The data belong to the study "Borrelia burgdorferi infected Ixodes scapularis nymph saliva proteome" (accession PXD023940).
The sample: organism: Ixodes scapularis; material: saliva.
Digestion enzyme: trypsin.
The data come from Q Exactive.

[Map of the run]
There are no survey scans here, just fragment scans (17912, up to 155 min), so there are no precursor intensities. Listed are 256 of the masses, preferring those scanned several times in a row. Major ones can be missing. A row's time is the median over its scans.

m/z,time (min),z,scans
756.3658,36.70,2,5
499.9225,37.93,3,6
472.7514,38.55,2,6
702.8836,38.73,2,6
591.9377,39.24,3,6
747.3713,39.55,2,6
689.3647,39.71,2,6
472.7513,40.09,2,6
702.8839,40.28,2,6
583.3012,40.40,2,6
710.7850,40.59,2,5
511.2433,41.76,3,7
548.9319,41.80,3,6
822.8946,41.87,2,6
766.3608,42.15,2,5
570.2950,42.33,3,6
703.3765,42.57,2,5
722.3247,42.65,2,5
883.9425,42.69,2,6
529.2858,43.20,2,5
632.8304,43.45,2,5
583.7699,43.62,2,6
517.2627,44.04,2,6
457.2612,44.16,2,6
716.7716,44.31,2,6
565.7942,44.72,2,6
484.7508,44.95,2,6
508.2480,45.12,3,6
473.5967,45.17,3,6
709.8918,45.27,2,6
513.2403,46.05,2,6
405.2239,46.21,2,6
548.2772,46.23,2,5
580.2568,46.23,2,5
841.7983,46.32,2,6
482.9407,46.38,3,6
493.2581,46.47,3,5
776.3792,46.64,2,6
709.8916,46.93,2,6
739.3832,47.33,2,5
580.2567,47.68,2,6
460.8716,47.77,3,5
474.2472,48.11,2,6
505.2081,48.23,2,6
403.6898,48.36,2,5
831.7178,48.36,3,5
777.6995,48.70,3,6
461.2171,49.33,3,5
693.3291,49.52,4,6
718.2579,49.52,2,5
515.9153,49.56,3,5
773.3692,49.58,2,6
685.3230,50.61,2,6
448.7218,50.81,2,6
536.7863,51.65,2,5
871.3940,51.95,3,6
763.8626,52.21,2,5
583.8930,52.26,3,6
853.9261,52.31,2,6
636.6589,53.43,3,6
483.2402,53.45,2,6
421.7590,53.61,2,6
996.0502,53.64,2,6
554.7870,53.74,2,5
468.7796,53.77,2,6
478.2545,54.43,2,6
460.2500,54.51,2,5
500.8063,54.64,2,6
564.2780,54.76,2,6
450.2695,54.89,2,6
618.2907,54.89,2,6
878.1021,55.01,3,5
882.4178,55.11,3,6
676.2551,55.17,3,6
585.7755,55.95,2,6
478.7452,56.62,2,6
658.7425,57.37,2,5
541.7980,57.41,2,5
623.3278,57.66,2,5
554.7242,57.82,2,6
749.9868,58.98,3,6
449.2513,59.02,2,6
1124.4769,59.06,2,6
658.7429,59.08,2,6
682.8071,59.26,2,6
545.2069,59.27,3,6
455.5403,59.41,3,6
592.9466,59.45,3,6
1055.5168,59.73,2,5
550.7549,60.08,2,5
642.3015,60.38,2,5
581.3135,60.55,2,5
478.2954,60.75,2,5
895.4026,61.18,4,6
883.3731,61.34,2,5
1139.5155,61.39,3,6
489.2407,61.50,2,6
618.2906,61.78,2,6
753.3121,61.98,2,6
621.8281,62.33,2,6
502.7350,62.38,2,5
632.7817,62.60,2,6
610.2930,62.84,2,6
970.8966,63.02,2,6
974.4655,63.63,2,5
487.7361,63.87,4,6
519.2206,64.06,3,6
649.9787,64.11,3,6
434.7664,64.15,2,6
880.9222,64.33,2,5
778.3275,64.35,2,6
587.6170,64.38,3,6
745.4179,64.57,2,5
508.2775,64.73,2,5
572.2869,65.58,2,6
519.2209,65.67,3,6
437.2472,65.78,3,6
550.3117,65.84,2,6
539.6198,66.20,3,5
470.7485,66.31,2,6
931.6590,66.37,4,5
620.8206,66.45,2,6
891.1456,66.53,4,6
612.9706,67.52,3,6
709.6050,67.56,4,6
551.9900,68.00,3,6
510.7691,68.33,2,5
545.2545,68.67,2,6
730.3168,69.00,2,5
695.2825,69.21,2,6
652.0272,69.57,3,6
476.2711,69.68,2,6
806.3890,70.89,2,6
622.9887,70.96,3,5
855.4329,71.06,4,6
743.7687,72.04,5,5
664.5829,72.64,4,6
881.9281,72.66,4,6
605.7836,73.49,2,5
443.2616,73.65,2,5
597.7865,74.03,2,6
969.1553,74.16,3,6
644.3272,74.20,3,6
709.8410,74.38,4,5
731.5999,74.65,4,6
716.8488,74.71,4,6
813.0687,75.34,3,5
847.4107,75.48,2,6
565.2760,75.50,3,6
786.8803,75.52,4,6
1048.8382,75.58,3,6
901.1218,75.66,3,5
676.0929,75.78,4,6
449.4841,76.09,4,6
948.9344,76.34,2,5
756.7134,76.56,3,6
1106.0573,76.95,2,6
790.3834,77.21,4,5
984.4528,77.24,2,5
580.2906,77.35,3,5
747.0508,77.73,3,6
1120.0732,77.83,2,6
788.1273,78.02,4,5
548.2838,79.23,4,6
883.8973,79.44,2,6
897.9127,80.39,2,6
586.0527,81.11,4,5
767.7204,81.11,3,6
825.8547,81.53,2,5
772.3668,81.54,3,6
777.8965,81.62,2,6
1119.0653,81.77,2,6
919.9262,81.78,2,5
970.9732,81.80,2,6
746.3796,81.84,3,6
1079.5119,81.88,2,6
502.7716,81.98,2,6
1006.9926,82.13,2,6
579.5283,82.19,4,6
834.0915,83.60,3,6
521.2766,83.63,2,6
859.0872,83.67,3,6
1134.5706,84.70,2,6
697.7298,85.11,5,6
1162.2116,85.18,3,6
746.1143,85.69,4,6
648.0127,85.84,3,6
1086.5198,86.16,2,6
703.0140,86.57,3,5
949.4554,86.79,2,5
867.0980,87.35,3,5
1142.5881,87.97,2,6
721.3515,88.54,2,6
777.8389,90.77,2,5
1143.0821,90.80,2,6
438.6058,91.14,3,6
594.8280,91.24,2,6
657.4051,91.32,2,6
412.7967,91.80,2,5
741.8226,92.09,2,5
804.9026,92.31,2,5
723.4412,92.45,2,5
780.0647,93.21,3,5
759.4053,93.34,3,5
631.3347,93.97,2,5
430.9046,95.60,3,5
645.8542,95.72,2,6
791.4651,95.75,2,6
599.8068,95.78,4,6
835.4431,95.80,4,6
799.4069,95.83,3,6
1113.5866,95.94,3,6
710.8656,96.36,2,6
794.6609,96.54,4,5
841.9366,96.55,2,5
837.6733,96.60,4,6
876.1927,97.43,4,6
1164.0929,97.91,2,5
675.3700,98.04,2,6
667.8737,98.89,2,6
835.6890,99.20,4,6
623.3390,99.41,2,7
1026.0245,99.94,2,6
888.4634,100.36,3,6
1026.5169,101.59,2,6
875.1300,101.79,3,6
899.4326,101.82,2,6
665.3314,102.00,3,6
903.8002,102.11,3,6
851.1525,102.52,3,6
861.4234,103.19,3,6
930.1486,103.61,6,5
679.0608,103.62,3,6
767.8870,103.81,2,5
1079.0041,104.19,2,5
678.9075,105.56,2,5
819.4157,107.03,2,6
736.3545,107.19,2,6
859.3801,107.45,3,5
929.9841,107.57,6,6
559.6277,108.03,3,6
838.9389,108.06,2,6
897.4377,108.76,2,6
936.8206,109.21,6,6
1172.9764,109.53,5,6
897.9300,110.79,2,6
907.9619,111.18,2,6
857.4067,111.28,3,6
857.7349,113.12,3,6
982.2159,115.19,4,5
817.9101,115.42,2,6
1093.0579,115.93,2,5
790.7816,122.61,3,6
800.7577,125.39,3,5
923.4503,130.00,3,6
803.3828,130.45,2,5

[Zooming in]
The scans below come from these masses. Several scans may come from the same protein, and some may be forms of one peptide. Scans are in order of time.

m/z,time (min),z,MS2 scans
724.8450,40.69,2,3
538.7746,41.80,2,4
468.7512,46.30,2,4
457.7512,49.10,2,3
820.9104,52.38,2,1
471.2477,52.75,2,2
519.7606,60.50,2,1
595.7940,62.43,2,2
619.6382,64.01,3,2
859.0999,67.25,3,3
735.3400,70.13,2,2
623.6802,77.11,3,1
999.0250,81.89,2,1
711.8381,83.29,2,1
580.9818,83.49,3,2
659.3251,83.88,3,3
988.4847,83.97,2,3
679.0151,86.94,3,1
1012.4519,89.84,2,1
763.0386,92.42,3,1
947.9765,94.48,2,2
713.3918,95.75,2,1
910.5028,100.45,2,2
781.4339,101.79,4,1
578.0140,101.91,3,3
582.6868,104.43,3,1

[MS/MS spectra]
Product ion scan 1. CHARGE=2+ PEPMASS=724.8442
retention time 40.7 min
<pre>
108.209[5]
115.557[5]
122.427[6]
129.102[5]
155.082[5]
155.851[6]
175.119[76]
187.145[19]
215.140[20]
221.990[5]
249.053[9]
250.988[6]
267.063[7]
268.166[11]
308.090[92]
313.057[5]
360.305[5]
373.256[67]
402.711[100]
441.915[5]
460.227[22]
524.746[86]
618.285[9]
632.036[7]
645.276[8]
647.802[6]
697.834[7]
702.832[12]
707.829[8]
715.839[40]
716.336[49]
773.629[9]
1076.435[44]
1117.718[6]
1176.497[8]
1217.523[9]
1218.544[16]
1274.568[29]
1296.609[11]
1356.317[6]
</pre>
Labelled peaks: 175.119 -> y1, 373.256 -> y3, 402.711 -> y6(2+), 460.227 -> y7(2+), 524.746 -> y8(2+), 215.140 -> b2, 645.276 -> b6, 1076.435 -> b9, 1274.568 -> b11, 1217.523 -> y10-NH3, 268.166 -> b3-H2O, 187.145 -> a2, 715.839 -> parent-H2O(2+), 716.336 -> parent-NH3(2+)
Leading candidate: LTADEDC[Carbamidomethyl]RDVVR
Match confidence: almost certain, 99%
Source protein: Chitin-binding type-2 domain-containing protein (8038184, B7QA57)

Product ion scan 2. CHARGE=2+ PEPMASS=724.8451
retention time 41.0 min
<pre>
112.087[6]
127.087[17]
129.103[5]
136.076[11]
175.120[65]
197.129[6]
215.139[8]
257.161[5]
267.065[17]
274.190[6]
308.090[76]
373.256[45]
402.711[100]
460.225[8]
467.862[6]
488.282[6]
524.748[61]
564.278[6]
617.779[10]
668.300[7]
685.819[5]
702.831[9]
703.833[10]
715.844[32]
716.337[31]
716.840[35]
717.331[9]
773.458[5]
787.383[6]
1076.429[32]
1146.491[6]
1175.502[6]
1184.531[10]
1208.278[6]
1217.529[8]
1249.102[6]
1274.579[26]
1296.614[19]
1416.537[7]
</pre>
The same precursor as scan 1 and at about the same time. The peaks in common include that scan's b2, b9, b11, y1, y3, y6(2+), y7(2+) and y8(2+).
Labelled peaks: 175.120 -> y1, 274.190 -> y2, 373.256 -> y3, 488.282 -> y4, 402.711 -> y6(2+), 460.225 -> y7(2+), 524.748 -> y8(2+), 617.779 -> y10(2+), 668.300 -> y11(2+), 215.139 -> b2, 1076.429 -> b9, 1175.502 -> b10, 1274.579 -> b11, 257.161 -> y2-NH3, 787.383 -> y6-NH3, 1146.491 -> y9-NH3, 1217.529 -> y10-NH3, 197.129 -> b2-H2O, 715.844 -> parent-H2O(2+), 716.337 -> parent-NH3(2+), 112.087 -> imm R-NH3, 716.840 -> parent-NH3(2+) M+1
Leading candidate: LTADEDC[Carbamidomethyl]RDVVR
Match confidence: almost certain, 99%
Source protein: Chitin-binding type-2 domain-containing protein (8038184, B7QA57)

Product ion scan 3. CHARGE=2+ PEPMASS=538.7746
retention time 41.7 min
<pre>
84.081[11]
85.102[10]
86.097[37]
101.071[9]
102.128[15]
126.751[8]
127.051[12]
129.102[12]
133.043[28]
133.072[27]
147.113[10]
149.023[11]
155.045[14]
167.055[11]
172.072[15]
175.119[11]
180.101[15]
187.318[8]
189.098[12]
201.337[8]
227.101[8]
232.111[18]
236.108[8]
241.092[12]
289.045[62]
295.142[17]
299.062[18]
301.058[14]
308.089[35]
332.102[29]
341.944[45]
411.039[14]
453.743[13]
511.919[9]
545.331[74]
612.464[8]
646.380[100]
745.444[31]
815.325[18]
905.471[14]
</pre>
Labelled peaks: 147.113 -> y1, 545.331 -> y5, 646.380 -> y6, 745.444 -> y7, 905.471 -> y8, 172.072 -> b2, 332.102 -> b3, 129.102 -> y1-H2O, 155.045 -> b2-NH3, 84.081 -> imm K-NH3, 86.097 -> imm L/I, 133.043 -> imm C(cam)
Leading candidate: GNC[Carbamidomethyl]VTPTSLK
Match confidence: almost certain, 99%
Source protein: Secreted protein, putative (IscW_ISCW015203, B7QNY5)

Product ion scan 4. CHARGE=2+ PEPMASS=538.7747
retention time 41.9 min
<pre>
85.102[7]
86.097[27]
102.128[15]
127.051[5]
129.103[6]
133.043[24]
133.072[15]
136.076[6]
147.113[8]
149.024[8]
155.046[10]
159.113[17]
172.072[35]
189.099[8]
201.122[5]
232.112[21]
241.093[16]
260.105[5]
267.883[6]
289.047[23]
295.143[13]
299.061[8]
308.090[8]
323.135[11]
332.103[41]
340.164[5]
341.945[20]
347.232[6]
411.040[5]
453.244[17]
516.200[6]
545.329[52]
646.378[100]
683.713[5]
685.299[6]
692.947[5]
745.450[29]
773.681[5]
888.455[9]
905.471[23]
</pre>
Same precursor as scan 3 and at about the same time. The peaks in common include scan 3's b2, b3, y1, y5, y6, y7 and y8.
Labelled peaks: 147.113 -> y1, 347.232 -> y3, 545.329 -> y5, 646.378 -> y6, 745.450 -> y7, 905.471 -> y8, 453.244 -> y8(2+), 172.072 -> b2, 332.103 -> b3, 129.103 -> y1-H2O, 888.455 -> y8-NH3, 155.046 -> b2-NH3, 201.122 -> internal VT, 232.112 -> internal C[Carbamidomethyl]V-CO, 260.105 -> internal C[Carbamidomethyl]V, 86.097 -> imm L/I, 133.043 -> imm C(cam)
Leading candidate: GNC[Carbamidomethyl]VTPTSLK
Match confidence: almost certain, 99%
Source protein: Secreted protein, putative (IscW_ISCW015203, B7QNY5)

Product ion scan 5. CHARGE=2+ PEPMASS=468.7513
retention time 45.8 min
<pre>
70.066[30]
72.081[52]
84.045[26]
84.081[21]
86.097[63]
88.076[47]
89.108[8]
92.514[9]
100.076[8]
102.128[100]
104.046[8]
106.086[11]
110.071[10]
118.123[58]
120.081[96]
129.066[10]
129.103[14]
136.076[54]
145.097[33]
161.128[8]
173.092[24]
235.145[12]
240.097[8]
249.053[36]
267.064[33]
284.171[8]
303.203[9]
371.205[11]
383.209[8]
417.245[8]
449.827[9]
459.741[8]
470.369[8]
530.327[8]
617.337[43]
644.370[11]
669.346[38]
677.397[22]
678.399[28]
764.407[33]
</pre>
Labelled peaks: 284.171 -> y2, 371.205 -> y3, 617.337 -> y5, 764.407 -> y6, 173.092 -> b2, 129.103 -> y1-H2O, 145.097 -> a2, 459.741 -> parent-H2O(2+), 72.081 -> imm V, 84.081 -> imm K-NH3, 110.071 -> imm H, 120.081 -> imm F
Leading candidate: ATFFVSHK
Match confidence: about even, 45%
Could also be: something unlisted - about even, 55%
Source protein: Chitin-binding type-2 domain-containing protein (8038184, B7QA57), if the peptide is right

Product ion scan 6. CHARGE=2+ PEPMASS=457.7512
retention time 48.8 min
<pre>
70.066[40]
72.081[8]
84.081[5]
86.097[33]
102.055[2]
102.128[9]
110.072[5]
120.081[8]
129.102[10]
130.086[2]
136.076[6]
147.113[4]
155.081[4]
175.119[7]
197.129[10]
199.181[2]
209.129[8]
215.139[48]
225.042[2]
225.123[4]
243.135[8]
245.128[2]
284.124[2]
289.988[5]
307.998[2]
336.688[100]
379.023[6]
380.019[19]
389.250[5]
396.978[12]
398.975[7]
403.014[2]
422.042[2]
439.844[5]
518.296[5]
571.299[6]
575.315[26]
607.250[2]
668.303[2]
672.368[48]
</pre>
Labelled peaks: 175.119 -> y1, 389.250 -> y3, 518.296 -> y4, 575.315 -> y5, 672.368 -> y6, 336.688 -> y6(2+), 243.135 -> b2, 225.123 -> b2-H2O, 102.055 -> a1, 215.139 -> a2, 155.081 -> internal PG, 284.124 -> internal PGE, 70.066 -> imm P, 86.097 -> imm L/I
Leading candidate: ELPGETIR
Match confidence: almost certain, 98%
Source protein: Chitin-binding type-2 domain-containing protein (8038184, B7QA57)

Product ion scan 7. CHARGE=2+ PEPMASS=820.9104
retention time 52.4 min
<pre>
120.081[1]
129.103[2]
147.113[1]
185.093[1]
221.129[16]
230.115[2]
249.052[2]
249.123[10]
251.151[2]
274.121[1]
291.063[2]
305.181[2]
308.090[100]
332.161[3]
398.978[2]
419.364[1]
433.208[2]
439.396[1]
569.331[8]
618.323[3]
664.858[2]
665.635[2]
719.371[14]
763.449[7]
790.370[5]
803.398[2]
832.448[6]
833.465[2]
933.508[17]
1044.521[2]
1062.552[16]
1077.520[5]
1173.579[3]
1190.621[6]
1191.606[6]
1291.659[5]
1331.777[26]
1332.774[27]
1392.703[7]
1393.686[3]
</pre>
Labelled peaks: 147.113 -> y1, 305.181 -> y3, 618.323 -> y6, 719.371 -> y7, 832.448 -> y8, 933.508 -> y9, 1062.552 -> y10, 1190.621 -> y11, 1291.659 -> y12, 1392.703 -> y13, 249.123 -> b2, 129.103 -> y1-H2O, 1044.521 -> y10-H2O, 1173.579 -> y11-NH3, 332.161 -> b3-H2O, 433.208 -> b4-H2O, 221.129 -> a2, 120.081 -> imm F
Leading candidate: TFTTQETITNAQSAK
Match confidence: almost certain, 99%
Source protein: Glucose-6-phosphate isomerase (IscW_ISCW014868, B7QLH6)

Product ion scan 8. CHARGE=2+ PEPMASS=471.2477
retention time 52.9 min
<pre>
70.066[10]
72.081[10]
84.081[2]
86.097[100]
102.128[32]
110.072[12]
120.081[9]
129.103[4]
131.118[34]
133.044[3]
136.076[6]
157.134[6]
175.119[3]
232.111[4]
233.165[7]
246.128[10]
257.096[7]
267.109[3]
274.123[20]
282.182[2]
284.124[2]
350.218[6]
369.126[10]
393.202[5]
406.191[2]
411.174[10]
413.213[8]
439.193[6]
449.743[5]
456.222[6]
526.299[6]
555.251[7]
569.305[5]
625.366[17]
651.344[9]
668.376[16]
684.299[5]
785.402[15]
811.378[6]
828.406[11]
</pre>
Labelled peaks: 175.119 -> y1, 668.376 -> y6, 828.406 -> y7, 274.123 -> b2, 651.344 -> y6-NH3, 811.378 -> y7-NH3, 406.191 -> y7-NH3(2+), 246.128 -> a2, 70.066 -> imm P, 86.097 -> imm L/I, 133.044 -> imm C(cam)
Leading candidate: IC[Carbamidomethyl]PPDLAR
Match confidence: about even, 45%
Could also be: something unlisted - about even, 55%
Source protein: Peroxidase, putative (IscW_ISCW013159, B7QGB0), if the peptide is right

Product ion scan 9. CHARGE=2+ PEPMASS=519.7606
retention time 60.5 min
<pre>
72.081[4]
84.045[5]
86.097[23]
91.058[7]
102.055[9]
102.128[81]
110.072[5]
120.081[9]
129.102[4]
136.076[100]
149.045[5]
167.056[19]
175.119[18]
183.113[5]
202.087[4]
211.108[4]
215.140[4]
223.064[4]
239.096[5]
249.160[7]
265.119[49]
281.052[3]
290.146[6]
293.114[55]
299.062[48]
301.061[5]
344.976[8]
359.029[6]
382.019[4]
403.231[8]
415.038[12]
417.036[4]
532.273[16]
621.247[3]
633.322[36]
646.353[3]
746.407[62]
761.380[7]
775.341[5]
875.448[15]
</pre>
Labelled peaks: 175.119 -> y1, 746.407 -> y6, 875.448 -> y7, 293.114 -> b2, 265.119 -> a2, 84.045 -> imm E-H2O, 86.097 -> imm L/I, 102.055 -> imm E, 136.076 -> imm Y
Leading candidate: YEEELSLR
Match confidence: about even, 40%
Could also be: YETELN[Deamidated]LR - less likely, 15%; something unlisted - about even, 45%
More than one peptide fits the precursor and some of the fragments.

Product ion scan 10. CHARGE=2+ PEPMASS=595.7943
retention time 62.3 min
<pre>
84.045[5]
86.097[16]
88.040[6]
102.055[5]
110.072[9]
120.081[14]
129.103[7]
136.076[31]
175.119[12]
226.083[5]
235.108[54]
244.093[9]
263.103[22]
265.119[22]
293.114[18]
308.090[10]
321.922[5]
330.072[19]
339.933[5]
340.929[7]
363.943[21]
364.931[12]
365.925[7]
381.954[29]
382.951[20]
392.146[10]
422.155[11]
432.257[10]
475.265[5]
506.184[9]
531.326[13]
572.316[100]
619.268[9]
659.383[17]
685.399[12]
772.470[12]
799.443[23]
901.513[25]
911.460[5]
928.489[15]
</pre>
Labelled peaks: 175.119 -> y1, 475.265 -> y4, 572.316 -> y5, 685.399 -> y6, 799.443 -> y7, 928.489 -> y8, 263.103 -> b2, 392.146 -> b3, 506.184 -> b4, 619.268 -> b5, 911.460 -> y8-NH3, 88.040 -> a1, 235.108 -> a2, 226.083 -> internal EN-H2O, 244.093 -> internal EN, 84.045 -> imm E-H2O, 86.097 -> imm L/I, 102.055 -> imm E, 120.081 -> imm F
Leading candidate: DFENLPSNVR
Match confidence: almost certain, 99%
Source protein: Secreted protein, putative (IscW_ISCW015203, B7QNY5)

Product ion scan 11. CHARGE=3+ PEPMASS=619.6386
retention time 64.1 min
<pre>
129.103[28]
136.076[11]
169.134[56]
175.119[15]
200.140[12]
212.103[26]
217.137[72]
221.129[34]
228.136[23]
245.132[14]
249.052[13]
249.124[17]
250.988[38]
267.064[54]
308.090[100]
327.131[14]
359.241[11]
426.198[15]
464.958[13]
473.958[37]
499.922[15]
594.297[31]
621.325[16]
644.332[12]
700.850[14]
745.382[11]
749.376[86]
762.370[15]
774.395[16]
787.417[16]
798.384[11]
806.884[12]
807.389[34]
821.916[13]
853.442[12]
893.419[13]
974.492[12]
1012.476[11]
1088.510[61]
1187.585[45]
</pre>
Labelled peaks: 175.119 -> y1, 359.241 -> y3, 774.395 -> y6, 1088.510 -> y9, 1187.585 -> y10, 594.297 -> y10(2+), 700.850 -> y12(2+), 749.376 -> y13(2+), 499.922 -> y13(3+), 806.884 -> y14(2+), 245.132 -> b2, 798.384 -> y14-NH3(2+), 217.137 -> a2, 327.131 -> internal DPN, 426.198 -> internal DPNV, 136.076 -> imm Y
Leading candidate: IMDPNVVGQEHYDIAR
Match confidence: almost certain, 99%
Source protein: ATP synthase subunit beta (IscW_ISCW012509, B7QE46)

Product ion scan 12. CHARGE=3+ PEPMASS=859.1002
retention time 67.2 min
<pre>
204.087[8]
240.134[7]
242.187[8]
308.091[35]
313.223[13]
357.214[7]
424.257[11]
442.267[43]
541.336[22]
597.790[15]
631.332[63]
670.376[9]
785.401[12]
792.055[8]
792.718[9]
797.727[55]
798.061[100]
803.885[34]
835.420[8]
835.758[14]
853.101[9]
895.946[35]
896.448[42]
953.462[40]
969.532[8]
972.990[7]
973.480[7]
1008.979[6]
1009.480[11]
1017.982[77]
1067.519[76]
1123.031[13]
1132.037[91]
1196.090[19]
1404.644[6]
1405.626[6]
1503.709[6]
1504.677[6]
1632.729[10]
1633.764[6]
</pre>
Labelled peaks: 631.332 -> y5, 597.790 -> y9(2+), 803.885 -> y13(2+), 895.946 -> y15(2+), 953.462 -> y16(2+), 1017.982 -> y17(2+), 1067.519 -> y18(2+), 442.267 -> b4, 541.336 -> b5, 670.376 -> b6, 785.401 -> b7, 969.532 -> b9, 972.990 -> b17(2+), 1008.979 -> y17-H2O(2+), 1009.480 -> y17-NH3(2+), 424.257 -> b4-H2O, 853.101 -> parent-H2O(3+), 242.187 -> internal LK, 313.223 -> internal LKA, 896.448 -> y15(2+) M+1
Leading candidate: ELKAVEDALPVTDREYDHVYGR
Match confidence: about even, 40%
Could also be: something unlisted - about even, 60%

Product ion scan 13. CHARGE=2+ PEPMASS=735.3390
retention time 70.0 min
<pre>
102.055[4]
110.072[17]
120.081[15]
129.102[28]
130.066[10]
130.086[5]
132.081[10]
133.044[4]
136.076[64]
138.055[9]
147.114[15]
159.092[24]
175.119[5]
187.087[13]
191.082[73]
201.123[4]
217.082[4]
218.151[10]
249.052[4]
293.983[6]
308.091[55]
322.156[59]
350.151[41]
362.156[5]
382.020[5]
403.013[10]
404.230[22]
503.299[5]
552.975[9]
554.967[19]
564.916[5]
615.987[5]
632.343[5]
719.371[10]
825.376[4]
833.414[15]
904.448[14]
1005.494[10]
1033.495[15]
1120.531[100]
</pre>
Labelled peaks: 147.114 -> y1, 218.151 -> y2, 404.230 -> y3, 503.299 -> y4, 632.343 -> y5, 719.371 -> y6, 833.414 -> y7, 904.448 -> y8, 1033.495 -> y9, 1120.531 -> y10, 350.151 -> b2, 129.102 -> y1-H2O, 130.086 -> y1-NH3, 201.123 -> y2-NH3, 322.156 -> a2, 217.082 -> internal SE, 102.055 -> imm E, 136.076 -> imm Y, 159.092 -> imm W
Leading candidate: YWSEANSEVWAK
Match confidence: almost certain, 99%
Source protein: Chitin-binding type-2 domain-containing protein (8038184, B7QA57)

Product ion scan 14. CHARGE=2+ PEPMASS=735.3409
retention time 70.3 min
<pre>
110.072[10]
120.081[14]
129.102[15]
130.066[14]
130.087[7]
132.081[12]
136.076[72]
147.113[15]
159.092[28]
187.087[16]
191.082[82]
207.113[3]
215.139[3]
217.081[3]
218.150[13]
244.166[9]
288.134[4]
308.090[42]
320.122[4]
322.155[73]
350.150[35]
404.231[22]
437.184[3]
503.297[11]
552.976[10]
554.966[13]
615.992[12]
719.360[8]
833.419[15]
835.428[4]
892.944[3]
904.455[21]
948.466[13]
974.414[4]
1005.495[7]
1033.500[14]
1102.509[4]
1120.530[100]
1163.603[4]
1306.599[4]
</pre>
Same precursor as scan 13 and at about the same time. Shared peaks include that scan's y1, y2, y3, y4, y7, y8, y9 and y10.
Labelled peaks: 147.113 -> y1, 218.150 -> y2, 404.231 -> y3, 503.297 -> y4, 833.419 -> y7, 904.455 -> y8, 1033.500 -> y9, 1120.530 -> y10, 1306.599 -> y11, 350.150 -> b2, 437.184 -> b3, 129.102 -> y1-H2O, 130.087 -> y1-NH3, 1102.509 -> y10-H2O, 322.155 -> a2, 217.081 -> internal SE, 136.076 -> imm Y, 159.092 -> imm W
Leading candidate: YWSEANSEVWAK
Match confidence: almost certain, 99%
Source protein: Chitin-binding type-2 domain-containing protein (8038184, B7QA57)

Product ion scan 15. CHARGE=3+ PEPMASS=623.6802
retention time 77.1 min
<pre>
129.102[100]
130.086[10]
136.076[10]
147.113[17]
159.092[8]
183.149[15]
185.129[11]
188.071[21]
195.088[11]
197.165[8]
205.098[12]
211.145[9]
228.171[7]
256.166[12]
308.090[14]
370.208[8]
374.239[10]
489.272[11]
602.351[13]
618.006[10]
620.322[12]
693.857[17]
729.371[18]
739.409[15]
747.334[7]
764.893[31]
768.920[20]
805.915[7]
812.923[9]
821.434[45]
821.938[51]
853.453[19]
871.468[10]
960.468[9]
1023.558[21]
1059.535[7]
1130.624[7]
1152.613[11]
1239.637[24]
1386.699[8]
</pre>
Labelled peaks: 147.113 -> y1, 374.239 -> y3, 489.272 -> y4, 602.351 -> y5, 739.409 -> y6, 370.208 -> y6(2+), 853.453 -> y7, 1023.558 -> y9, 1152.613 -> y10, 1239.637 -> y11, 620.322 -> y11(2+), 1386.699 -> y12, 693.857 -> y12(2+), 729.371 -> y13(2+), 764.893 -> y14(2+), 821.434 -> y15(2+), 228.171 -> b2, 1130.624 -> b11, 129.102 -> y1-H2O, 130.086 -> y1-NH3, 812.923 -> y15-NH3(2+), 211.145 -> b2-NH3, 618.006 -> parent-NH3(3+), 185.129 -> internal LA, 256.166 -> internal LAA, 821.938 -> y15(2+) M+1
Leading candidate: KVLAAFSEGLNHLDNLK
Match confidence: almost certain, 99%
Source protein: a variant or close relative of Hemoglobin subunit beta-1/2 (HBB1, P02057, Oryctolagus cuniculus)

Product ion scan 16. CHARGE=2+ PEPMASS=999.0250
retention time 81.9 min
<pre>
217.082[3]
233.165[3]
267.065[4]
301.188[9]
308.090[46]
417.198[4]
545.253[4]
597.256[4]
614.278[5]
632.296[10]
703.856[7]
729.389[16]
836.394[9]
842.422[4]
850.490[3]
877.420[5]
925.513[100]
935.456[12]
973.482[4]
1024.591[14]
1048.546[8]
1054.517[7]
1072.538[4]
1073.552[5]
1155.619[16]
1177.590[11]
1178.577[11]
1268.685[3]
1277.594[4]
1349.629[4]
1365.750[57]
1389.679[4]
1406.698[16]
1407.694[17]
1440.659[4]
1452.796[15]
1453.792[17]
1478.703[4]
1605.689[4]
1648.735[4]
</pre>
Labelled peaks: 729.389 -> y7, 925.513 -> y9, 1024.591 -> y10, 1155.619 -> y11, 1268.685 -> y12, 1365.750 -> y13, 1452.796 -> y14, 417.198 -> b4, 545.253 -> b5, 632.296 -> b6, 842.422 -> b8, 973.482 -> b9, 1072.538 -> b10, 614.278 -> b6-H2O, 1054.517 -> b10-H2O, 217.082 -> internal TD, 1453.792 -> y14 M+1
Leading candidate: VTDTQSPIMVPVGPETLGR
Match confidence: highly likely, 90%
Source protein: ATP synthase subunit beta (IscW_ISCW012509, B7QE46)

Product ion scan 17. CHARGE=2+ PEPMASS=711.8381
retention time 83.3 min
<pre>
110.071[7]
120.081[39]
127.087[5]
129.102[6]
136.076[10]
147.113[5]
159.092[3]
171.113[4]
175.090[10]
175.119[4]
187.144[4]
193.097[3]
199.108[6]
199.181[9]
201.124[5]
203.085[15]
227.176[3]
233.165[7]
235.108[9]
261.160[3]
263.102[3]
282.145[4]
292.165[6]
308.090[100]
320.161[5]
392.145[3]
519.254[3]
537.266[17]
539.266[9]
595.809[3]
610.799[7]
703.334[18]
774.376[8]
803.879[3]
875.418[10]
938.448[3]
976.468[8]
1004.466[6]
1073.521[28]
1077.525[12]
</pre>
Labelled peaks: 175.119 -> y1, 703.334 -> y5, 774.376 -> y6, 875.418 -> y7, 976.468 -> y8, 1073.521 -> y9, 537.266 -> y9(2+), 610.799 -> y10(2+), 203.085 -> b2, 175.090 -> a2, 171.113 -> internal PT-CO, 199.108 -> internal PT, 120.081 -> imm F, 159.092 -> imm W
Leading candidate: AMFPTTAPNMWR
Match confidence: almost certain, 99%
Source protein: Secreted protein, putative (IscW_ISCW015203, B7QNY5)

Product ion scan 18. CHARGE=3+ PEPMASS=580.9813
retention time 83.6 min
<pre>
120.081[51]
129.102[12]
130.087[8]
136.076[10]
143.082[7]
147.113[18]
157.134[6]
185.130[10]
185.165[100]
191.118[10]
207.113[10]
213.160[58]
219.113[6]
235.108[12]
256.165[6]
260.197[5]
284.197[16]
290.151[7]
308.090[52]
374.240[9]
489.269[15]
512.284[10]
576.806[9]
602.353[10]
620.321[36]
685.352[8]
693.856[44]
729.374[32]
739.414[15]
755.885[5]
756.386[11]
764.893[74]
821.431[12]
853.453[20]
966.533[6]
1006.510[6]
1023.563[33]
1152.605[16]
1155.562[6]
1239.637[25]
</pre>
Against scan 15, the neutral mass is about 128.10 Da lighter. The peaks in common include that scan's y9, y10, y11, y11(2+), y12(2+), y13(2+), y14(2+) and y15(2+).
Labelled peaks: 147.113 -> y1, 260.197 -> y2, 374.240 -> y3, 489.269 -> y4, 602.353 -> y5, 739.414 -> y6, 853.453 -> y7, 966.533 -> y8, 1023.563 -> y9, 512.284 -> y9(2+), 1152.605 -> y10, 576.806 -> y10(2+), 1239.637 -> y11, 620.321 -> y11(2+), 693.856 -> y12(2+), 729.374 -> y13(2+), 764.893 -> y14(2+), 821.431 -> y15(2+), 213.160 -> b2, 284.197 -> b3, 129.102 -> y1-H2O, 130.087 -> y1-NH3, 755.885 -> y14-H2O(2+), 756.386 -> y14-NH3(2+), 185.165 -> a2, 143.082 -> internal AA, 157.134 -> internal LA-CO, 185.130 -> internal LA, 191.118 -> internal AF-CO, 207.113 -> internal FS-CO, 219.113 -> internal AF, 235.108 -> internal FS, 256.165 -> internal LAA, 290.151 -> internal AAF, 120.081 -> imm F
Leading candidate: VLAAFSEGLNHLDNLK
Match confidence: almost certain, 99%
Source protein: a variant or close relative of Hemoglobin subunit beta-1/2 (HBB1, P02057, Oryctolagus cuniculus)

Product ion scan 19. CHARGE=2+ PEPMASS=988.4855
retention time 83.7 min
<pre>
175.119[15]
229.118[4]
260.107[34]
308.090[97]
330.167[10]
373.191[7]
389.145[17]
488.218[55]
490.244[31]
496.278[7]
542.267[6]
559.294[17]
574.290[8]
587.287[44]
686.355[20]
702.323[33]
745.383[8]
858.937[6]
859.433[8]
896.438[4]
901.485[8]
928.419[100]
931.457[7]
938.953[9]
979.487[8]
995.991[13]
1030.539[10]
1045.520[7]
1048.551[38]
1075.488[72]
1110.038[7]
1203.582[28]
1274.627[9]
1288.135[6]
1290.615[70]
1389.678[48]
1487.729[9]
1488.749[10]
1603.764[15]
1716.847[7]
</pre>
Labelled peaks: 175.119 -> y1, 490.244 -> y3, 702.323 -> y5, 928.419 -> y7, 1075.488 -> y8, 1203.582 -> y9, 1290.615 -> y10, 1389.678 -> y11, 1488.749 -> y12, 1603.764 -> y13, 858.937 -> y14(2+), 938.953 -> y15(2+), 260.107 -> b2, 373.191 -> b3, 488.218 -> b4, 587.287 -> b5, 686.355 -> b6, 901.485 -> b8, 1048.551 -> b9, 1030.539 -> b9-H2O, 559.294 -> a5, 979.487 -> parent-H2O(2+), 229.118 -> internal LD, 859.433 -> y14(2+) M+1
Leading candidate: VC[Carbamidomethyl]LDVVSKFPEPDWER
Match confidence: more likely than not, 75%
Could also be: something unlisted - less likely, 25%

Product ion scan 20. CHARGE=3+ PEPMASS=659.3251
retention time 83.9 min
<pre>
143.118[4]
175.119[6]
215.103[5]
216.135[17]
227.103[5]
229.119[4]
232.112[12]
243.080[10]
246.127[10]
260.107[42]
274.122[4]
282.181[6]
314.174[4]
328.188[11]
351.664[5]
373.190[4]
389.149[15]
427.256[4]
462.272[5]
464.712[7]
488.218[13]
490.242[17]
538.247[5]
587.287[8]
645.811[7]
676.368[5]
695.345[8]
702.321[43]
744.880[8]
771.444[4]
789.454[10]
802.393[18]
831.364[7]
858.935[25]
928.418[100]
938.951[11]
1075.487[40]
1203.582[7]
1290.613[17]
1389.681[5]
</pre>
Labelled peaks: 175.119 -> y1, 490.242 -> y3, 702.321 -> y5, 351.664 -> y5(2+), 831.364 -> y6, 928.418 -> y7, 464.712 -> y7(2+), 1075.487 -> y8, 538.247 -> y8(2+), 1203.582 -> y9, 1290.613 -> y10, 645.811 -> y10(2+), 1389.681 -> y11, 695.345 -> y11(2+), 744.880 -> y12(2+), 802.393 -> y13(2+), 858.935 -> y14(2+), 938.951 -> y15(2+), 260.107 -> b2, 373.190 -> b3, 488.218 -> b4, 587.287 -> b5, 232.112 -> a2, 215.103 -> internal DV, 216.135 -> internal SK, 227.103 -> internal PE, 229.119 -> internal LD, 246.127 -> internal C[Carbamidomethyl]L-CO, 274.122 -> internal C[Carbamidomethyl]L, 314.174 -> internal DVV, 328.188 -> internal LDV, 389.149 -> internal C[Carbamidomethyl]LD, 427.256 -> internal LDVV, 462.272 -> internal VSKF
Leading candidate: VC[Carbamidomethyl]LDVVSKFPEPDWER
Match confidence: more likely than not, 75%
Could also be: something unlisted - less likely, 25%

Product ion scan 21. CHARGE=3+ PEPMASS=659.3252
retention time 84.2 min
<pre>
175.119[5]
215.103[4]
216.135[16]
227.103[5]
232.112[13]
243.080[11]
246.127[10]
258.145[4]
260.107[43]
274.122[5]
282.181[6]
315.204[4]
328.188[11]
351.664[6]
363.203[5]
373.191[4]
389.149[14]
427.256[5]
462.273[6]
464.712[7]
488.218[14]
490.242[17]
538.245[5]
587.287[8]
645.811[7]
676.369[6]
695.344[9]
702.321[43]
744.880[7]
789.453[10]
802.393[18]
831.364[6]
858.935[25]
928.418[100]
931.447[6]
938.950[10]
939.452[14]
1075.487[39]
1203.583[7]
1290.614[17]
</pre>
Labelled peaks: 175.119 -> y1, 490.242 -> y3, 702.321 -> y5, 351.664 -> y5(2+), 831.364 -> y6, 928.418 -> y7, 464.712 -> y7(2+), 1075.487 -> y8, 538.245 -> y8(2+), 1203.583 -> y9, 1290.614 -> y10, 645.811 -> y10(2+), 695.344 -> y11(2+), 744.880 -> y12(2+), 802.393 -> y13(2+), 858.935 -> y14(2+), 938.950 -> y15(2+), 260.107 -> b2, 373.191 -> b3, 488.218 -> b4, 587.287 -> b5, 232.112 -> a2, 215.103 -> internal DV, 216.135 -> internal SK, 227.103 -> internal PE, 246.127 -> internal C[Carbamidomethyl]L-CO, 274.122 -> internal C[Carbamidomethyl]L, 315.204 -> internal VSK, 328.188 -> internal LDV, 363.203 -> internal SKF, 389.149 -> internal C[Carbamidomethyl]LD, 427.256 -> internal LDVV, 462.273 -> internal VSKF, 939.452 -> y15(2+) M+1
Leading candidate: VC[Carbamidomethyl]LDVVSKFPEPDWER
Match confidence: more likely than not, 75%
Could also be: something unlisted - less likely, 25%

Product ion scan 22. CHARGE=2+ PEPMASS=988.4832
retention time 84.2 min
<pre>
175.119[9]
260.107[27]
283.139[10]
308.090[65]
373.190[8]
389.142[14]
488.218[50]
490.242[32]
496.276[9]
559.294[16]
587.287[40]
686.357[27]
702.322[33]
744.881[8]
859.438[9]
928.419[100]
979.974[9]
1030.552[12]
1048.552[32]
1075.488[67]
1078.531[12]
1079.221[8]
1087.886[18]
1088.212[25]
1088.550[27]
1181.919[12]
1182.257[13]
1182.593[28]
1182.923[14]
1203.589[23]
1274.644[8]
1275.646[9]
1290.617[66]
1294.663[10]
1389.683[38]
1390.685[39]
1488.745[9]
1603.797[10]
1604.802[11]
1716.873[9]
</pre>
Labelled peaks: 175.119 -> y1, 490.242 -> y3, 702.322 -> y5, 928.419 -> y7, 1075.488 -> y8, 1203.589 -> y9, 1290.617 -> y10, 1389.683 -> y11, 1488.745 -> y12, 744.881 -> y12(2+), 1716.873 -> y14, 260.107 -> b2, 373.190 -> b3, 488.218 -> b4, 587.287 -> b5, 686.357 -> b6, 1048.552 -> b9, 1274.644 -> b11, 1030.552 -> b9-H2O, 559.294 -> a5, 979.974 -> parent-NH3(2+), 1275.646 -> b11 M+1, 1390.685 -> y11 M+1
Leading candidate: VC[Carbamidomethyl]LDVVSKFPEPDWER
Match confidence: more likely than not, 75%
Could also be: something unlisted - less likely, 25%

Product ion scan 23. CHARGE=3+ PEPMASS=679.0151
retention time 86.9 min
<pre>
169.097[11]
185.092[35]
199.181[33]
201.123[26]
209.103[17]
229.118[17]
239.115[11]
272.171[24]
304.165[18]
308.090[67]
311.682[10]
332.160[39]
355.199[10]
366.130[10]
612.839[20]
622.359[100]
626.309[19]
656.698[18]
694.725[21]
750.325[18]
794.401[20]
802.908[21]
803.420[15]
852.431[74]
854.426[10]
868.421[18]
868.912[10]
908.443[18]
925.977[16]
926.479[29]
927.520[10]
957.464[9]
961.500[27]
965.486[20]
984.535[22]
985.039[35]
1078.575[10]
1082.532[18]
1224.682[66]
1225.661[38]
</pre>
Labelled peaks: 622.359 -> y5, 311.682 -> y5(2+), 965.486 -> y8, 1078.575 -> y9, 1225.661 -> y10, 802.908 -> y13(2+), 852.431 -> y14(2+), 925.977 -> y15(2+), 961.500 -> y16(2+), 185.092 -> b2, 332.160 -> b3, 957.464 -> b8, 794.401 -> y13-NH3(2+), 304.165 -> a3, 201.123 -> internal LD-CO, 229.118 -> internal LD, 926.479 -> y15(2+) M+1
Leading candidate: [Acetyl]-AAFVQNHFLLDDPSYKK
Match confidence: almost certain, 99%
Source protein: Glucose-6-phosphate isomerase (IscW_ISCW014868, B7QLH6)

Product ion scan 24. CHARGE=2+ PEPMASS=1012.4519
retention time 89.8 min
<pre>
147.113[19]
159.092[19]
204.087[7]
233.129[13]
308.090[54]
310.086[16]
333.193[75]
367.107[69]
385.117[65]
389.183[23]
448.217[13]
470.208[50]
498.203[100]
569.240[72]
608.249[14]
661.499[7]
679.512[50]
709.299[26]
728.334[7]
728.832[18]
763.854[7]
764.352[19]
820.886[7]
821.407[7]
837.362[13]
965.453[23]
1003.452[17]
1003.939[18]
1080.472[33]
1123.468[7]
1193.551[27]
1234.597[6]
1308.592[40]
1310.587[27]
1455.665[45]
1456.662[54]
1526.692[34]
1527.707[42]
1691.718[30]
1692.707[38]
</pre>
Labelled peaks: 147.113 -> y1, 333.193 -> y2, 448.217 -> y3, 608.249 -> y4, 709.299 -> y5, 837.362 -> y6, 965.453 -> y7, 1080.472 -> y8, 1193.551 -> y9, 1308.592 -> y10, 1455.665 -> y11, 728.334 -> y11(2+), 1526.692 -> y12, 763.854 -> y12(2+), 385.117 -> b4, 498.203 -> b5, 569.240 -> b6, 1691.718 -> b15, 310.086 -> b3-H2O, 367.107 -> b4-H2O, 470.208 -> a5, 1003.452 -> parent-H2O(2+), 1003.939 -> parent-NH3(2+), 159.092 -> imm W, 1456.662 -> y11 M+1, 1527.707 -> y12 M+1, 1692.707 -> b15 M+1
Leading candidate: C[Pyro-carbamidomethyl]PSGLAFDIDKQTC[Carbamidomethyl]DWK
Match confidence: more likely than not, 70%
Could also be: something unlisted - less likely, 30%
Source protein: Chitin-binding type-2 domain-containing protein (8038184, B7QA57), if the peptide is right

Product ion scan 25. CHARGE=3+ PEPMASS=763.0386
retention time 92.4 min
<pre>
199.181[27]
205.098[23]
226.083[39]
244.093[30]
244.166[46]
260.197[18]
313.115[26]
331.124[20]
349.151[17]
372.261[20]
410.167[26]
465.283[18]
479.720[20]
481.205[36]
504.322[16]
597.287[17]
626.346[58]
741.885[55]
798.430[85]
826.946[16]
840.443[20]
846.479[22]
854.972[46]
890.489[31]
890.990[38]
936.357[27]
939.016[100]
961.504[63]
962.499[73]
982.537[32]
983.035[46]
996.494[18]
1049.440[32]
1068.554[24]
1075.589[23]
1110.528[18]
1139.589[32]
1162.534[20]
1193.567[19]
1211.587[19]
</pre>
Labelled peaks: no ion series assigned
Leading candidate: unknown

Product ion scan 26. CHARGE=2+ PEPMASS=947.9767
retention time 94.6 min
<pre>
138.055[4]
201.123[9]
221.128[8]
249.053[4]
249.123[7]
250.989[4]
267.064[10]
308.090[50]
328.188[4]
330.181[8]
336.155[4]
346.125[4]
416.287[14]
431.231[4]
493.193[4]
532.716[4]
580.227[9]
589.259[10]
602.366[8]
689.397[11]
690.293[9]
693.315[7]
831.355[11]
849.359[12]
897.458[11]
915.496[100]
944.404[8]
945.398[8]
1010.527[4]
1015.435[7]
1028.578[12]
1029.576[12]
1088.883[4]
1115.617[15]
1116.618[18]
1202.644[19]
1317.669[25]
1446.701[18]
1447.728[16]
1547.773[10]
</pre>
Labelled peaks: 416.287 -> y4, 602.366 -> y5, 689.397 -> y6, 915.496 -> y8, 1028.578 -> y9, 1115.617 -> y10, 1202.644 -> y11, 1317.669 -> y12, 1446.701 -> y13, 1547.773 -> y14, 201.123 -> b2, 693.315 -> b6, 330.181 -> b3-H2O, 431.231 -> b4-H2O, 849.359 -> b8-H2O, 221.128 -> internal FT-CO, 249.123 -> internal FT, 336.155 -> internal SFT, 346.125 -> internal TED, 493.193 -> internal FTED, 1029.576 -> y9 M+1, 1116.618 -> y10 M+1
Leading candidate: ISFTEDSSLPESWGVLK
Match confidence: almost certain, 99%
Source protein: Secreted protein, putative (IscW_ISCW015203, B7QNY5)

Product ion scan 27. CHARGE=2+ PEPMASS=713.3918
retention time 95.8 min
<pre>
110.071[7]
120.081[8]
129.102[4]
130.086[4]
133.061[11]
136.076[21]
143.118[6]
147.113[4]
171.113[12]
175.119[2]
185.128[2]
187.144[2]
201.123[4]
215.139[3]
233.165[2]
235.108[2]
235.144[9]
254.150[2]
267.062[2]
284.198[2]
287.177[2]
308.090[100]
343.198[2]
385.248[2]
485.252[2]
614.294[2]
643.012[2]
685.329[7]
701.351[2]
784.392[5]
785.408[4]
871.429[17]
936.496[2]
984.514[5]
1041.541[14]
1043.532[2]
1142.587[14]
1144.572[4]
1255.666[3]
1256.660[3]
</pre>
Labelled peaks: 175.119 -> y1, 485.252 -> y3, 614.294 -> y4, 685.329 -> y5, 784.392 -> y6, 871.429 -> y7, 984.514 -> y8, 1041.541 -> y9, 1142.587 -> y10, 1255.666 -> y11, 171.113 -> b2, 284.198 -> b3, 385.248 -> b4, 143.118 -> a2, 185.128 -> internal AL, 187.144 -> internal LT-CO, 201.123 -> internal LS, 215.139 -> internal LT, 343.198 -> internal ALTG, 120.081 -> imm F, 136.076 -> imm Y, 1256.660 -> y11 M+1
Leading candidate: VALTGLSVAEYFR
Match confidence: almost certain, 99%
Source protein: ATP synthase subunit beta (IscW_ISCW012509, B7QE46)

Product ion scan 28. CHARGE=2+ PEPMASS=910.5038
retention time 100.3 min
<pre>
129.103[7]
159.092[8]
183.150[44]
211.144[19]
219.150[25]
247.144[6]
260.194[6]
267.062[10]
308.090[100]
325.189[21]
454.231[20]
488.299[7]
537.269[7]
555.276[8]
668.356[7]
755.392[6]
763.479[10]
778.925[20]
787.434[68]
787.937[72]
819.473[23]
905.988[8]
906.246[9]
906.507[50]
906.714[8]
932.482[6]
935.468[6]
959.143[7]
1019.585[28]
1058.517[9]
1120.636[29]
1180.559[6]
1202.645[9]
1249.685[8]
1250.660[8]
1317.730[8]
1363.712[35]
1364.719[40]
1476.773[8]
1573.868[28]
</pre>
Labelled peaks: 260.194 -> y2, 819.473 -> y7, 906.507 -> y8, 1019.585 -> y9, 1120.636 -> y10, 1249.685 -> y11, 1363.712 -> y12, 1573.868 -> y14, 787.434 -> y14(2+), 247.144 -> b2, 129.103 -> y1-H2O, 778.925 -> y14-NH3(2+), 219.150 -> a2, 183.150 -> internal PI-CO, 211.144 -> internal PI, 325.189 -> internal PIN, 454.231 -> internal PINE, 555.276 -> internal PINET, 787.937 -> y14(2+) M+1, 1364.719 -> y12 M+1
Leading candidate: FVPINETISGFNQILK
Match confidence: almost certain, 99%
Source protein: ATP synthase subunit beta (IscW_ISCW012509, B7QE46)

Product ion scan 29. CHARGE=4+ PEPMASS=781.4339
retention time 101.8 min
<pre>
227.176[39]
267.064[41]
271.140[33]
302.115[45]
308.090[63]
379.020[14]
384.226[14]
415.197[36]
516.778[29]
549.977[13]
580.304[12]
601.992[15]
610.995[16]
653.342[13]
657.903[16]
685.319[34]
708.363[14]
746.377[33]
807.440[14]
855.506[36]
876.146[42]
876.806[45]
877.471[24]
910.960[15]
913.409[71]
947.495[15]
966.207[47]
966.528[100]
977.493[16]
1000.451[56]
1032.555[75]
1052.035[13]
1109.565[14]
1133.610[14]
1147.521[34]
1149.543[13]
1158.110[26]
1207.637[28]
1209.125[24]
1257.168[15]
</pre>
Labelled peaks: 580.304 -> y5, 708.363 -> y6, 807.440 -> y7, 1032.555 -> y9, 516.778 -> y9(2+), 1133.610 -> y10, 1052.035 -> y18(2+), 1158.110 -> y20(2+), 1207.637 -> y21(2+), 1257.168 -> y22(2+), 876.146 -> y23(3+), 227.176 -> b2, 271.140 -> internal GNV, 384.226 -> internal LGNV
Leading candidate: LLGNVLVVVLSHHFGKEFTPQVQAAYQK
Match confidence: highly likely, 90%
Source protein: a variant or close relative of Hemoglobin subunit beta-1/2 (HBB1, P02057, Oryctolagus cuniculus)

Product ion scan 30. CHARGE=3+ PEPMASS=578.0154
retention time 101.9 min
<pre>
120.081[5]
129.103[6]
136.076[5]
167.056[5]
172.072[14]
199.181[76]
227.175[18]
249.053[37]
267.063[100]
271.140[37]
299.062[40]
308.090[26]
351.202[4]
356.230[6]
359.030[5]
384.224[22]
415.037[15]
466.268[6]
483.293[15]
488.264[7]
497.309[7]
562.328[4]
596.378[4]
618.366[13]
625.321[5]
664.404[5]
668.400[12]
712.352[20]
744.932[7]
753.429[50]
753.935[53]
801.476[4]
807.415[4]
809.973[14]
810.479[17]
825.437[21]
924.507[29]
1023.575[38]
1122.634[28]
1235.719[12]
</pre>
Labelled peaks: 351.202 -> y3, 488.264 -> y4, 625.321 -> y5, 712.352 -> y6, 825.437 -> y7, 924.507 -> y8, 1023.575 -> y9, 1122.634 -> y10, 1235.719 -> y11, 618.366 -> y11(2+), 753.429 -> y14(2+), 809.973 -> y15(2+), 227.175 -> b2, 497.309 -> b5, 129.103 -> y1-H2O, 807.415 -> y7-H2O, 199.181 -> a2, 172.072 -> internal GN, 271.140 -> internal GNV, 384.224 -> internal LGNV, 120.081 -> imm F, 753.935 -> y14(2+) M+1, 810.479 -> y15(2+) M+1
Leading candidate: LLGNVLVVVLSHHFGK
Match confidence: almost certain, 99%
Source protein: a variant or close relative of Hemoglobin subunit beta-1/2 (HBB1, P02057, Oryctolagus cuniculus)

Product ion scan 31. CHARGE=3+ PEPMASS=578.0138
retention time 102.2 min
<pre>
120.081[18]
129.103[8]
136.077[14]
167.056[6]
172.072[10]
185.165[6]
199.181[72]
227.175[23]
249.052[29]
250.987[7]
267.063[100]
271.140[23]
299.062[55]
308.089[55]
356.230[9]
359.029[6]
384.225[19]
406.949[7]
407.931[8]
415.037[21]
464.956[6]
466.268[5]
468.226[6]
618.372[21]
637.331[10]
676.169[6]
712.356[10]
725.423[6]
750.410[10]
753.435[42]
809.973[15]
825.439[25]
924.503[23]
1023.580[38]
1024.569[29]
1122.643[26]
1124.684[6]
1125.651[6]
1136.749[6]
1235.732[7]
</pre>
Same precursor as scan 30 and at about the same time. The peaks in common include scan 30's y7, y8, y9, y10, y11, y11(2+), y14(2+) and y15(2+).
Labelled peaks: 712.356 -> y6, 825.439 -> y7, 924.503 -> y8, 1023.580 -> y9, 1122.643 -> y10, 1235.732 -> y11, 618.372 -> y11(2+), 753.435 -> y14(2+), 809.973 -> y15(2+), 227.175 -> b2, 129.103 -> y1-H2O, 199.181 -> a2, 172.072 -> internal GN, 271.140 -> internal GNV, 384.225 -> internal LGNV, 120.081 -> imm F
Leading candidate: LLGNVLVVVLSHHFGK
Match confidence: almost certain, 99%
Source protein: a variant or close relative of Hemoglobin subunit beta-1/2 (HBB1, P02057, Oryctolagus cuniculus)

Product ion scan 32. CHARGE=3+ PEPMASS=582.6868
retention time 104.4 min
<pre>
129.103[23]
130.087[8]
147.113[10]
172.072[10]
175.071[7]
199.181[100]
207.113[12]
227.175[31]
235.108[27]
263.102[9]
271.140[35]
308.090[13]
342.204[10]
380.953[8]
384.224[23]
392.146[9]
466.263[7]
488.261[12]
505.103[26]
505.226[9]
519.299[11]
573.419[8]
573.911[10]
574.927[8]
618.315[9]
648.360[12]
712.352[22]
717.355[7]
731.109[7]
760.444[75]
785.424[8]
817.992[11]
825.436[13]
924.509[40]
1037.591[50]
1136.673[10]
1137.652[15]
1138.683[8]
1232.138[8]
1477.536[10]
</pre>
Labelled peaks: 147.113 -> y1, 488.261 -> y4, 712.352 -> y6, 825.436 -> y7, 924.509 -> y8, 1037.591 -> y9, 519.299 -> y9(2+), 1136.673 -> y10, 760.444 -> y14(2+), 227.175 -> b2, 129.103 -> y1-H2O, 130.087 -> y1-NH3, 199.181 -> a2, 172.072 -> internal GN, 271.140 -> internal GNV, 384.224 -> internal LGNV
Leading candidate: LLGNVLVIVLSHHFGK
Match confidence: almost certain, 99%
Source protein: Hemoglobin subunit beta-1/2 (HBB1, P02057, Oryctolagus cuniculus) (or a close relative)

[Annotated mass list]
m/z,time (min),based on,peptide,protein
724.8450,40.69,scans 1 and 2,LTADEDC[Carbamidomethyl]RDVVR,Chitin-binding type-2 domain-containing protein (B7QA57)
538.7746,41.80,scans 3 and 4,GNC[Carbamidomethyl]VTPTSLK,"Secreted protein, putative (B7QNY5)"
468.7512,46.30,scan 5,ATFFVSHK (only a guess),"Chitin-binding type-2 domain-containing protein (B7QA57), if the peptide is right"
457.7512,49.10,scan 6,ELPGETIR,Chitin-binding type-2 domain-containing protein (B7QA57)
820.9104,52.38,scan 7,TFTTQETITNAQSAK,Glucose-6-phosphate isomerase (B7QLH6)
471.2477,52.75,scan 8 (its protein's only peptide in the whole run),IC[Carbamidomethyl]PPDLAR (only a guess),"Peroxidase, putative (B7QGB0), if the peptide is right (rests on one peptide)"
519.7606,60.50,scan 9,YEEELSLR (only a guess),-
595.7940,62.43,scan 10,DFENLPSNVR,"Secreted protein, putative (B7QNY5)"
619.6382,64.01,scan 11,IMDPNVVGQEHYDIAR,ATP synthase subunit beta (B7QE46)
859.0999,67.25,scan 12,ELKAVEDALPVTDREYDHVYGR (only a guess),-
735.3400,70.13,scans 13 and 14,YWSEANSEVWAK,Chitin-binding type-2 domain-containing protein (B7QA57)
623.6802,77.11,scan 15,KVLAAFSEGLNHLDNLK,a variant or close relative of HBB1
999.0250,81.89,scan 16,VTDTQSPIMVPVGPETLGR,ATP synthase subunit beta (B7QE46)
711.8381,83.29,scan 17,AMFPTTAPNMWR,"Secreted protein, putative (B7QNY5)"
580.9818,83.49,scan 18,VLAAFSEGLNHLDNLK,a variant or close relative of HBB1
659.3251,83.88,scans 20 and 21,VC[Carbamidomethyl]LDVVSKFPEPDWER (uncertain),-
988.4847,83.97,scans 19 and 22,VC[Carbamidomethyl]LDVVSKFPEPDWER (uncertain),-
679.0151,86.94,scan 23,[Acetyl]-AAFVQNHFLLDDPSYKK,Glucose-6-phosphate isomerase (B7QLH6)
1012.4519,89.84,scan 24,C[Pyro-carbamidomethyl]PSGLAFDIDKQTC[Carbamidomethyl]DWK (uncertain),"Chitin-binding type-2 domain-containing protein (B7QA57), if the peptide is right"
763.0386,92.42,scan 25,unassigned,-
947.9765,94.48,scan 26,ISFTEDSSLPESWGVLK,"Secreted protein, putative (B7QNY5)"
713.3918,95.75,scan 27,VALTGLSVAEYFR,ATP synthase subunit beta (B7QE46)
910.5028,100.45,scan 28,FVPINETISGFNQILK,ATP synthase subunit beta (B7QE46)
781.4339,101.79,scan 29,LLGNVLVVVLSHHFGKEFTPQVQAAYQK,a variant or close relative of HBB1
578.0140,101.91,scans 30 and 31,LLGNVLVVVLSHHFGK,a variant or close relative of HBB1
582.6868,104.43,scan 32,LLGNVLVIVLSHHFGK,HBB1 (or a close relative)

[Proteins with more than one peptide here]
- Scans 1, 2, 6, 13 and 14: 3 peptides of Chitin-binding type-2 domain-containing protein (8038184, B7QA57). These scans cover residues 46-57, 259-270 and 496-503 of its 529 residues. Scans 5 and 24 may belong here too.
- Scans 3, 4, 10, 17 and 26: 4 peptides of Secreted protein, putative (IscW_ISCW015203, B7QNY5). These scans cover residues 185-201, 222-231, 270-281 and 358-367 of its 383 residues.
- Scans 7 and 23: 2 peptides of Glucose-6-phosphate isomerase (IscW_ISCW014868, B7QLH6). These scans cover residues 2-18 and 218-232 of its 543 residues.
- Scans 11, 16, 27 and 28: 4 peptides of ATP synthase subunit beta (IscW_ISCW012509, B7QE46). These scans cover residues 160-178, 317-329, 442-457 and 516-531 of its 563 residues.
- Scans 15, 18, 29, 30, 31 and 32: 5 peptides of Hemoglobin subunit beta-1/2 (HBB1, P02057, Oryctolagus cuniculus) or of its close relatives.